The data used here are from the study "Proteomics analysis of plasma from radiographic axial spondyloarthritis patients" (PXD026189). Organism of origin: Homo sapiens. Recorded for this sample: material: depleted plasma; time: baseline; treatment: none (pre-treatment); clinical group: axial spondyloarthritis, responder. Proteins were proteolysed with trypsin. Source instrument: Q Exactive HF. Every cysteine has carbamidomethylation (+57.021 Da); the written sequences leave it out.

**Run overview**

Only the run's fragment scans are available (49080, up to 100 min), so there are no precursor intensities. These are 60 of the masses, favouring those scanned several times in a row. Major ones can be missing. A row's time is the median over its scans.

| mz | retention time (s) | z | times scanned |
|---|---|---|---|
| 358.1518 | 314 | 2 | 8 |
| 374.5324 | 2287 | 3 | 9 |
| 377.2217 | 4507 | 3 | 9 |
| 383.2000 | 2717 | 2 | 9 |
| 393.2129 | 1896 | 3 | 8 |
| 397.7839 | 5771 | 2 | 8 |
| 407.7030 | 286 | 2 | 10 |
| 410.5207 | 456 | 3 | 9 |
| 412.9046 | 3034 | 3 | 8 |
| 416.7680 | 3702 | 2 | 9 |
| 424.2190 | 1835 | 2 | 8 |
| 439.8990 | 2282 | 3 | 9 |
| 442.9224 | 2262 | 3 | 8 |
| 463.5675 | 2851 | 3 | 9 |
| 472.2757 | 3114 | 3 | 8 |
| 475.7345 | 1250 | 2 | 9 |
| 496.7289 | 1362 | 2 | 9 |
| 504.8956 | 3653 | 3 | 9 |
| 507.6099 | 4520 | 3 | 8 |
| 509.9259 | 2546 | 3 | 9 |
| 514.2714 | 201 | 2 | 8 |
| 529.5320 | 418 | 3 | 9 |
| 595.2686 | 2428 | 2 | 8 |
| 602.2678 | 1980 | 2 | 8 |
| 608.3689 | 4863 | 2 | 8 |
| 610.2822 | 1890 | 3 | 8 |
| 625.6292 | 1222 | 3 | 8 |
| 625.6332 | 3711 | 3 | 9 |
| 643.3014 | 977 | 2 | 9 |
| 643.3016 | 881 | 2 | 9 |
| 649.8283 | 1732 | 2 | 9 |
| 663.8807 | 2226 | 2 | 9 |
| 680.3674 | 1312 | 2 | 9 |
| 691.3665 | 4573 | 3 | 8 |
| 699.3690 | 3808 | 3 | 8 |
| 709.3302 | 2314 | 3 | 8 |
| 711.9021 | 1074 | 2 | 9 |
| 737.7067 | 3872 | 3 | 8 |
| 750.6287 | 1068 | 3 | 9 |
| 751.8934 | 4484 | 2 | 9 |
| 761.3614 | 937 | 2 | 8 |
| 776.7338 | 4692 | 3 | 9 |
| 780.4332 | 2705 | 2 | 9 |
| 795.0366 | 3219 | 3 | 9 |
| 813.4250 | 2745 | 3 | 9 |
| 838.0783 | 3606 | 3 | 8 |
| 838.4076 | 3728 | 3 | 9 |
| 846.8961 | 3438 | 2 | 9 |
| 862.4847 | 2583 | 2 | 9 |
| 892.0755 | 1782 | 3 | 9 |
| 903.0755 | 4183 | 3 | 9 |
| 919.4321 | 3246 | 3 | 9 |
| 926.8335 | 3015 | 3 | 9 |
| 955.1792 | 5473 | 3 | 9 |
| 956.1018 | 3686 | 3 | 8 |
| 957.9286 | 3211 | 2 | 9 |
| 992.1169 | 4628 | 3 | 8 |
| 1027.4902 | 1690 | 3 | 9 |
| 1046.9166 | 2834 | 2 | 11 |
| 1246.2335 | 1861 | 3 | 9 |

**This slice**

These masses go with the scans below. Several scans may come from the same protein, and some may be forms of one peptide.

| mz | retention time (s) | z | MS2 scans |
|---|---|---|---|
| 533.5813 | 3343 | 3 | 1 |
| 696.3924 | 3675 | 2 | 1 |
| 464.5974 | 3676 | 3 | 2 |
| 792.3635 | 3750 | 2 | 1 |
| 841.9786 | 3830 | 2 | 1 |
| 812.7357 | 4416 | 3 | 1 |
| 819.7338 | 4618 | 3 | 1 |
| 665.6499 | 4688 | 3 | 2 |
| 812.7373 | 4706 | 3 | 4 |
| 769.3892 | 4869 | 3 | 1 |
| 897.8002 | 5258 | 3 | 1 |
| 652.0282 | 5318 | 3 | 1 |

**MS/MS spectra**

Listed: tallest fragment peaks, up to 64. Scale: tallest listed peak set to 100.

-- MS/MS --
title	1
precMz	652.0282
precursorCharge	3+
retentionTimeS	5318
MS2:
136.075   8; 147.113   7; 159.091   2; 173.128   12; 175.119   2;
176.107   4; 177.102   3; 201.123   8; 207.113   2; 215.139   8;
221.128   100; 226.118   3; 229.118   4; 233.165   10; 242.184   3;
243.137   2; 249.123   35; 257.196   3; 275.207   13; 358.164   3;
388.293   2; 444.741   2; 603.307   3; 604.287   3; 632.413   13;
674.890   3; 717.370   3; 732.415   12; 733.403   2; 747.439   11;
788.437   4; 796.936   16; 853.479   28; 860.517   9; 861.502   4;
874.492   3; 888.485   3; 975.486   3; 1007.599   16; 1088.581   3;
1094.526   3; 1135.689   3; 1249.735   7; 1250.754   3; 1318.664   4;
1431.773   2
Potential peptides: {"TFIEDVNKFLDMLIKK": 0.99}
Assigned peaks: 147.113 (y1), 275.207 (y2), 388.293 (y3), 632.413 (y5), 747.439 (y6), 860.517 (y7), 1007.599 (y8), 1135.689 (y9), 1249.735 (y10), 732.415 (y12^2+), 796.936 (y13^2+), 853.479 (y14^2+), 249.123 (b2), 257.196 (y2-H2O), 221.128 (a2), 201.123 (internal-LD-CO), 229.118 (internal-LD), 242.184 (internal-IK)

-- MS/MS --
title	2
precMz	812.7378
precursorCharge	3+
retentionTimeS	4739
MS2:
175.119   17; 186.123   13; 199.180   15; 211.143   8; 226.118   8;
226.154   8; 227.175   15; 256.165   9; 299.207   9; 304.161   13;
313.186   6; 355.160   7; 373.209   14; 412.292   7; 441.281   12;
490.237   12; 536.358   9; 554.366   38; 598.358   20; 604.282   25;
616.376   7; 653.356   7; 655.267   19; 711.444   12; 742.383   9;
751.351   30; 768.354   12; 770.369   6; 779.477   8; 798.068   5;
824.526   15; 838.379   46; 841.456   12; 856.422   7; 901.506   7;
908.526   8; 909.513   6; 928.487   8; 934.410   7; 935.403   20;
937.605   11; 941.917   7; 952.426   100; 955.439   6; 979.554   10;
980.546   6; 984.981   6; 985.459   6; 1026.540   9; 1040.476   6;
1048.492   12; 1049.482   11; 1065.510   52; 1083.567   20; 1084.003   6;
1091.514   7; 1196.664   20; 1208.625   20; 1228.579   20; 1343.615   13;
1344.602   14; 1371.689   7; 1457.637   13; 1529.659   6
Potential peptides: {"AALGKLPQQ[Deamidated]ANDYLNSFNWER": 0.90, "AALGKLPQ[Deamidated]QANDYLNSFNWER": 0.05}
Assigned peaks for the leading candidate: 175.119 (y1), 304.161 (y2), 490.237 (y3), 604.282 (y4), 751.351 (y5), 838.379 (y6), 952.426 (y7), 1065.510 (y8), 1228.579 (y9), 1343.615 (y10), 1457.637 (y11), 941.917 (y15^2+), 256.165 (b3), 313.186 (b4), 441.281 (b5), 554.366 (b6), 779.477 (b8), 908.526 (b9), 979.554 (b10), 1208.625 (b12), 1371.689 (b13), 934.410 (y7-H2O), 935.403 (y7-NH3), 1048.492 (y8-NH3), 536.358 (b6-H2O), 186.123 (internal-GK), 211.143 (internal-LP), 226.118 (internal-PQ), 299.207 (internal-LGK), 355.160 (internal-PQQ[Deamidated]), 412.292 (internal-LGKL), 655.267 (internal-PQQ[Deamidated]AND)

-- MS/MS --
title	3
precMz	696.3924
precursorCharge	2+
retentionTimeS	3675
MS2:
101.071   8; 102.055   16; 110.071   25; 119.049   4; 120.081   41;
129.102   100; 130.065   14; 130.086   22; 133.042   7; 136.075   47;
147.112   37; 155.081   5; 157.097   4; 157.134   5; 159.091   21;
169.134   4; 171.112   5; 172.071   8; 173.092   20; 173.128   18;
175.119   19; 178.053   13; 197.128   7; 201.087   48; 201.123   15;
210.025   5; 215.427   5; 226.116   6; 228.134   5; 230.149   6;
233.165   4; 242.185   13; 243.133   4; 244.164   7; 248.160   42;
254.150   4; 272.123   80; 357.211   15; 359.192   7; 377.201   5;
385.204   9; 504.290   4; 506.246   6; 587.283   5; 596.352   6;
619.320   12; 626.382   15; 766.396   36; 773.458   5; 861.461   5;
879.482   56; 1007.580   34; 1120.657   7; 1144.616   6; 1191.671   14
Potential peptides: {"AEALKLFLEETK": 0.99}
Assigned peaks: 147.112 (y1), 248.160 (y2), 377.201 (y3), 506.246 (y4), 619.320 (y5), 766.396 (y6), 879.482 (y7), 1007.580 (y8), 504.290 (y8^2+), 1120.657 (y9), 596.352 (y10^2+), 201.087 (b2), 272.123 (b3), 385.204 (b4), 626.382 (b6), 773.458 (b7), 1144.616 (b10), 129.102 (y1-H2O), 130.086 (y1-NH3), 230.149 (y2-H2O), 359.192 (y3-H2O), 861.461 (y7-H2O), 173.092 (a2), 357.211 (a4), 242.185 (internal-LK), 243.133 (internal-LE), 102.055 (immonium E), 120.081 (immonium F)

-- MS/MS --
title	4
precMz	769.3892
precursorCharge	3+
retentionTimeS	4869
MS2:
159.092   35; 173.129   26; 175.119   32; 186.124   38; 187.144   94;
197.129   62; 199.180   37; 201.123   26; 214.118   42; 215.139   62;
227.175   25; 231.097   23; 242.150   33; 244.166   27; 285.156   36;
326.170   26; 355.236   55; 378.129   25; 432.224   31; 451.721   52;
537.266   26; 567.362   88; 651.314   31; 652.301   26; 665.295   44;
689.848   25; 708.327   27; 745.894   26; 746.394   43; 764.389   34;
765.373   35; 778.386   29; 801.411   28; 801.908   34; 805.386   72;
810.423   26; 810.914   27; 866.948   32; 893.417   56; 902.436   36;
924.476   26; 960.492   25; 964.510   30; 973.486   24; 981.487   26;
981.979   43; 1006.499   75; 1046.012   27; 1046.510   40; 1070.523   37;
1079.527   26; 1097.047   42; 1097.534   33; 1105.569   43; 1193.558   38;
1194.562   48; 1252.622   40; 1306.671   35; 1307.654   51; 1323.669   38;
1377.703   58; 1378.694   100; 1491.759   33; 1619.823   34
Potential peptides: {"ITENDIQIALDDAKIN[Deamidated]FNEK selected as M+1": 0.50, "ITEN[Deamidated]DIQIALDDAKIN[Deamidated]FNEK": 0.40}
Assigned peaks for the leading candidate: 537.266 (y4), 652.301 (y5), 765.373 (y6), 964.510 (y8), 1079.527 (y9), 1194.562 (y10), 1307.654 (y11), 1378.694 (y12), 689.848 (y12^2+), 1491.759 (y13), 746.394 (y13^2+), 1619.823 (y14), 810.423 (y14^2+), 866.948 (y15^2+), 924.476 (y16^2+), 981.487 (y17^2+), 1046.012 (y18^2+), 215.139 (b2), 801.411 (y14-H2O^2+), 801.908 (y14-NH3^2+), 197.129 (b2-H2O), 326.170 (b3-H2O), 1006.499 (b18-H2O^2+), 187.144 (a2), 355.236 (internal-IQI), 1046.510 (y18^2+ iso1)

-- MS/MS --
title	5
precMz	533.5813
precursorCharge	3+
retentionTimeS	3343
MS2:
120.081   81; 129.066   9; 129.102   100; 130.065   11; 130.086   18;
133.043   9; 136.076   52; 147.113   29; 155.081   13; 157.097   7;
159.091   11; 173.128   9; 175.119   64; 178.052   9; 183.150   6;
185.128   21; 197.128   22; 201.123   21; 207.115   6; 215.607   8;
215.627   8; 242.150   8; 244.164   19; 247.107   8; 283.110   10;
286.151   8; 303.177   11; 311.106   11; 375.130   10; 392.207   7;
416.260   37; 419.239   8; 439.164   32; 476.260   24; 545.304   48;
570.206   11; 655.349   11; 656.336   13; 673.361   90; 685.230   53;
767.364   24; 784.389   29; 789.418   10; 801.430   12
Potential peptides: {"M[Oxidation]YQMDIQQELQR": 0.99}
Assigned peaks: 175.119 (y1), 303.177 (y2), 416.260 (y3), 545.304 (y4), 673.361 (y5), 311.106 (b2), 439.164 (b3), 570.206 (b4), 685.230 (b5), 286.151 (y2-NH3), 655.349 (y5-H2O), 656.336 (y5-NH3), 784.389 (y6-NH3), 392.207 (y6-H2O^2+), 247.107 (b2-CH4SO), 283.110 (a2), 242.150 (internal-IQ), 375.130 (internal-QMD), 136.076 (immonium Y)

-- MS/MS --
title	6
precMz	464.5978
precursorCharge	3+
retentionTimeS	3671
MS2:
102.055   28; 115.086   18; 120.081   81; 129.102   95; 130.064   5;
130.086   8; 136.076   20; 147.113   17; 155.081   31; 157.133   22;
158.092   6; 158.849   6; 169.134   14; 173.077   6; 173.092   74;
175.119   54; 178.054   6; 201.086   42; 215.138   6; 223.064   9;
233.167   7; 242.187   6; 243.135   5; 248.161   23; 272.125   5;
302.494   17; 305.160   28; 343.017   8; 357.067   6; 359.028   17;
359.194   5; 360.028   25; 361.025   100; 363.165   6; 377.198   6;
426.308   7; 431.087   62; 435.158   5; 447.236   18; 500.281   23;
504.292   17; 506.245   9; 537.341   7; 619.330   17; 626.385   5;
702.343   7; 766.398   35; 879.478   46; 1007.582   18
Same neutral mass as scan 3, at another charge and at about the same time. The peaks in common include scan 3's y2, y3, y4, y5, y6, y7, y8 and y8^2+.
Potential peptides: {"AEALKLFLEETK": 0.99}
Assigned peaks: 147.113 (y1), 248.161 (y2), 377.198 (y3), 506.245 (y4), 619.330 (y5), 766.398 (y6), 879.478 (y7), 1007.582 (y8), 504.292 (y8^2+), 201.086 (b2), 272.125 (b3), 626.385 (b6), 129.102 (y1-H2O), 130.086 (y1-NH3), 359.194 (y3-H2O), 173.092 (a2), 426.308 (internal-ALKL), 102.055 (immonium E), 120.081 (immonium F)

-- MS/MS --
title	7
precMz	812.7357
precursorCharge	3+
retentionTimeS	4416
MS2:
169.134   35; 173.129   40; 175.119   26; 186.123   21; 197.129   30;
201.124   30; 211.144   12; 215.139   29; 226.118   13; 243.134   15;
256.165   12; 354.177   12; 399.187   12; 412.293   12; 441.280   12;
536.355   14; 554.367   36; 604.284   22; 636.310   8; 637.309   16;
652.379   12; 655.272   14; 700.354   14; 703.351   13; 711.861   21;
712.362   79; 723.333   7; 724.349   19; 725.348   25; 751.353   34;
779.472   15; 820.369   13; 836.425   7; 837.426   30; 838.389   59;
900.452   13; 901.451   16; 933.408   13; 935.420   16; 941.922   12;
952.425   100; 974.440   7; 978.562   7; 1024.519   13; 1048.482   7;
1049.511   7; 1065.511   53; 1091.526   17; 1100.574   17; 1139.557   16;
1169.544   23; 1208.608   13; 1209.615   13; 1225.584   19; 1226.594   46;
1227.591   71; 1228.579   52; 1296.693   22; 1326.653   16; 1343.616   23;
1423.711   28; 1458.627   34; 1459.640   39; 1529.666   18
The same precursor as scan 2, but 5 min earlier. A modification may sit on another residue here, which would move the fragments between the two sites. Recurring here: that scan's y4, y5, y6, y7, y8, y9, y10 and y15^2+.
Potential peptides: {"AALGKLPQQAN[Deamidated]DYLNSFNWER": 0.98}
Assigned peaks: 175.119 (y1), 604.284 (y4), 751.353 (y5), 838.389 (y6), 952.425 (y7), 1065.511 (y8), 1228.579 (y9), 1343.616 (y10), 1458.627 (y11), 1529.666 (y12), 941.922 (y15^2+), 256.165 (b3), 441.280 (b5), 554.367 (b6), 779.472 (b8), 978.562 (b10), 820.369 (y6-H2O), 1048.482 (y8-NH3), 933.408 (y15-NH3^2+), 536.355 (b6-H2O), 354.177 (internal-PQQ), 412.293 (internal-LGKL), 655.272 (internal-PQQAN[Deamidated]D), 1459.640 (y11 iso1)

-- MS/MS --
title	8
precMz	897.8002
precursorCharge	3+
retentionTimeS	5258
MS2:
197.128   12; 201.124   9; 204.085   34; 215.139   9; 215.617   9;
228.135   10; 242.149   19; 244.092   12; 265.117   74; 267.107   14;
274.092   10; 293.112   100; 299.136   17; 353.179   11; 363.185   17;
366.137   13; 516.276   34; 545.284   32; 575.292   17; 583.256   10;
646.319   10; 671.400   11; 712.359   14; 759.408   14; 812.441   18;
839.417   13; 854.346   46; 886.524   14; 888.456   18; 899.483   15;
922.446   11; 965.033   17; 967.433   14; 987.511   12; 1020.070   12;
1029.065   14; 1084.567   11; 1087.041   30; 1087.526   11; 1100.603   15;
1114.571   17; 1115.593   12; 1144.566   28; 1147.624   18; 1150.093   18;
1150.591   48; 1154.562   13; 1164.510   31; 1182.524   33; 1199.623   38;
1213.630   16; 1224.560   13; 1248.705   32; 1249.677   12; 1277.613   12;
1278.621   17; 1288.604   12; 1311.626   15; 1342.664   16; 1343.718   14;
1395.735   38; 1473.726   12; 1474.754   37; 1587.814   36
Potential peptides: {"YEVDQQIQVLMDKLVELAHQYK selected as M+1": 0.85, "something unlisted": 0.15}
Assigned peaks: 575.292 (y4), 646.319 (y5), 759.408 (y6), 888.456 (y7), 987.511 (y8), 1100.603 (y9), 1343.718 (y11), 1474.754 (y12), 1587.814 (y13), 1150.093 (y19^2+), 1199.623 (y20^2+), 293.112 (b2), 899.483 (y15-NH3^2+), 1020.070 (y17-NH3^2+), 265.117 (a2), 1150.591 (y19^2+ iso1)

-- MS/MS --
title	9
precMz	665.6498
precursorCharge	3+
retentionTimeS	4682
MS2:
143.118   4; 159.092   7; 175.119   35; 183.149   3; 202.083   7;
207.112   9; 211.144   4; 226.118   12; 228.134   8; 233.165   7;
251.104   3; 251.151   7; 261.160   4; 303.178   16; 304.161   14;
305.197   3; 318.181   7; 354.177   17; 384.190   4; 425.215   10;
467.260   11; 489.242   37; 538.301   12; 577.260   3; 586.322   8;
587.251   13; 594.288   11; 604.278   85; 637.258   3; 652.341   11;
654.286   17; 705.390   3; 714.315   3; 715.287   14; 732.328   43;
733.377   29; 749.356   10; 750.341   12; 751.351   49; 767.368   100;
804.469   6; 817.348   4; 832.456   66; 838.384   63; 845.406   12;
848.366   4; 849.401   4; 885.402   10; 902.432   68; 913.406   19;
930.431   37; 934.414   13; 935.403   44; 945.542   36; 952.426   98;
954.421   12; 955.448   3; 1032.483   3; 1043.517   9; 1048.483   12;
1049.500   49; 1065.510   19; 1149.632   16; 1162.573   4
Relative to scan 7, this peptide measures about 441.26 Da lighter. Shared peaks include scan 7's y1, y4, y5, y6, y7 and y8.
Potential peptides: {"LPQQANDYLNSFNWER": 0.99}
Assigned peaks: 175.119 (y1), 304.161 (y2), 604.278 (y4), 751.351 (y5), 838.384 (y6), 952.426 (y7), 1065.510 (y8), 211.144 (b2), 467.260 (b4), 538.301 (b5), 652.341 (b6), 767.368 (b7), 930.431 (b8), 1043.517 (b9), 587.251 (y4-NH3), 934.414 (y7-H2O), 935.403 (y7-NH3), 1048.483 (y8-NH3), 749.356 (b7-H2O), 750.341 (b7-NH3), 913.406 (b8-NH3), 183.149 (a2), 902.432 (a8), 202.083 (internal-NS), 226.118 (internal-PQ), 228.134 (internal-LN), 354.177 (internal-PQQ), 425.215 (internal-PQQA), 654.286 (internal-PQQAND), 159.092 (immonium W)

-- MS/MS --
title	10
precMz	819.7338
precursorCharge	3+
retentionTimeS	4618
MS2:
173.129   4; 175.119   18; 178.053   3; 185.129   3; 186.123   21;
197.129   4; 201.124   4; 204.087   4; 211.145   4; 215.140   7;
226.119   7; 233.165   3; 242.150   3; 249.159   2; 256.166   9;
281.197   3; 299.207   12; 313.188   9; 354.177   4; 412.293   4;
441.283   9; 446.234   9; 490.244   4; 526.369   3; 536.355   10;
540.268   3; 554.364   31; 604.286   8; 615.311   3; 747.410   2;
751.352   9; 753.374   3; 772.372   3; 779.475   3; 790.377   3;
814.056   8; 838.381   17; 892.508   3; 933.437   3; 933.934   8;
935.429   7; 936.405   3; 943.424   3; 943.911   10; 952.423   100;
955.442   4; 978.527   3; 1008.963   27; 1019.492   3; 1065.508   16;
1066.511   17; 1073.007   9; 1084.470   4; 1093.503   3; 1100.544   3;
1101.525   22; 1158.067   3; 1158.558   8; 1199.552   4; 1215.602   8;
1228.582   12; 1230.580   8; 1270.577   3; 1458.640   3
Against scan 2, this peptide measures about 20.99 Da heavier. Shared peaks include scan 2's y1, y3, y4, y5, y6, y7, y8 and y9.
Potential peptides: {"AALGKLPQQANDYLNSFNWER and a sodium ion in place of a proton (+21.982 Da), position not fixed by the fragments": 0.90}
Assigned peaks: 175.119 (y1), 490.244 (y3), 604.286 (y4), 751.352 (y5), 838.381 (y6), 952.423 (y7), 1065.508 (y8), 1228.582 (y9), 1008.963 (y16^2+), 1073.007 (y17^2+), 1101.525 (y18^2+), 1158.067 (y19^2+), 256.166 (b3), 313.188 (b4), 441.283 (b5), 554.364 (b6), 779.475 (b8), 615.311 (b12^2+), 943.424 (y15-H2O^2+), 943.911 (y15-NH3^2+), 536.355 (b6-H2O), 526.369 (a6), 814.056 (prec-NH3^3+), 185.129 (internal-AL), 186.123 (internal-GK), 211.145 (internal-LP), 226.119 (internal-PQ), 242.150 (internal-ALG), 299.207 (internal-LGK), 354.177 (internal-PQQ), 412.293 (internal-LGKL), 1066.511 (y8 iso1)

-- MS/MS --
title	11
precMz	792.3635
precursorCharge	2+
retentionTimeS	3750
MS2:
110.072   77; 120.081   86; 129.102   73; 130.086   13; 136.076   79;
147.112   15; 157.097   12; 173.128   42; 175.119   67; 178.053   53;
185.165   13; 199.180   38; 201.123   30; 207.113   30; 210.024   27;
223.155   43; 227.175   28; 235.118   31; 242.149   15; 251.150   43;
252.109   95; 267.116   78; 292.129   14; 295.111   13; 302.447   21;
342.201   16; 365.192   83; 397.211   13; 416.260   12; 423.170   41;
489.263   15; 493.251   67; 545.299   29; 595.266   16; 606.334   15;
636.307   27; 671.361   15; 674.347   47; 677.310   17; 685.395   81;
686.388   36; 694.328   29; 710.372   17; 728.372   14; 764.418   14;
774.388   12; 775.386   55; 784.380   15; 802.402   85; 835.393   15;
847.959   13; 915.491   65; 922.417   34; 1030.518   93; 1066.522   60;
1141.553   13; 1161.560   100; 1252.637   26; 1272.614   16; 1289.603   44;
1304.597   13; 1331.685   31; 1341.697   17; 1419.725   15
Compared with scan 5, the neutral mass is about 15.01 Da lighter. The peaks in common include scan 5's y1, y3 and y4.
Potential peptides: {"MYQMDIQQ[Deamidated]ELQR": 0.95}
Assigned peaks: 175.119 (y1), 416.260 (y3), 545.299 (y4), 674.347 (y5), 802.402 (y6), 915.491 (y7), 1030.518 (y8), 1161.560 (y9), 1289.603 (y10), 295.111 (b2), 423.170 (b3), 636.307 (y10-H2O^2+), 267.116 (a2), 136.076 (immonium Y)

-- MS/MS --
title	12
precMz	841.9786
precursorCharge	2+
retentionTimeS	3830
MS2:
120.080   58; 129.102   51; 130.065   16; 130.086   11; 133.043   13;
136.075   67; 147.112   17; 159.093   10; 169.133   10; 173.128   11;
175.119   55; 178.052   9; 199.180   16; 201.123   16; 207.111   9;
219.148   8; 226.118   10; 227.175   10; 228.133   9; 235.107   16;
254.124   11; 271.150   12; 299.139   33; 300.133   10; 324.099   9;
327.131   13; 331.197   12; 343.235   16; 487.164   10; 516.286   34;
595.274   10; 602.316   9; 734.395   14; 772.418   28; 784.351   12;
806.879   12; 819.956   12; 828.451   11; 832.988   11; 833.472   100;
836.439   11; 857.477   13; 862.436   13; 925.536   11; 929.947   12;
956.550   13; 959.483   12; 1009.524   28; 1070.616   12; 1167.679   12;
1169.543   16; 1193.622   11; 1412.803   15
Potential peptides: {"NRQ[Deamidated]TIIVVLENVQR": 0.55, "something unlisted": 0.45}
Assigned peaks: 175.119 (y1), 516.286 (y4), 857.477 (y7), 956.550 (y8), 1412.803 (y12), 271.150 (b2), 925.536 (b8), 1167.679 (b10), 254.124 (b2-NH3), 833.472 (prec-NH3^2+)

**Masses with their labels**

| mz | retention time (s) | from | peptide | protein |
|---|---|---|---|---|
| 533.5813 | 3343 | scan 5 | M[Oxidation]YQMDIQQELQR | APOB |
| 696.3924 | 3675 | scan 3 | AEALKLFLEETK | APOB |
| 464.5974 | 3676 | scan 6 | AEALKLFLEETK | APOB |
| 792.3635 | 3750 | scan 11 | MYQMDIQQ[Deamidated]ELQR | APOB |
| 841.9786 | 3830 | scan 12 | NRQ[Deamidated]TIIVVLENVQR (uncertain) | APOB, if the peptide is right |
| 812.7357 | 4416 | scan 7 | AALGKLPQQAN[Deamidated]DYLNSFNWER | APOB |
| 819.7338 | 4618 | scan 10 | AALGKLPQQANDYLNSFNWER, carrying a sodium ion in place of a proton (+21.982 Da) at an undetermined site | APOB |
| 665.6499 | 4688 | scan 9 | LPQQANDYLNSFNWER | APOB |
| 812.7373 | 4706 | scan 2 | AALGKLPQQ[Deamidated]ANDYLNSFNWER (site uncertain) | APOB |
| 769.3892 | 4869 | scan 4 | ITENDIQIALDDAKIN[Deamidated]FNEK selected as M+1 (uncertain) | APOB |
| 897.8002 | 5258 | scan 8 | YEVDQQIQVLMDKLVELAHQYK selected as M+1 | APOB |
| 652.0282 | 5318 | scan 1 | TFIEDVNKFLDMLIKK | APOB |

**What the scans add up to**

- Scans 1, 2, 3, 4, 5, 6, 7, 8, 9, 10 and 11: 7 peptides of Apolipoprotein B-100 (APOB, P04114). These scans cover residues 2113-2133, 2151-2170, 2348-2369, 2411-2426, 2463-2474 and 2523-2534 of its 4563 residues. Scan 12 may belong here too.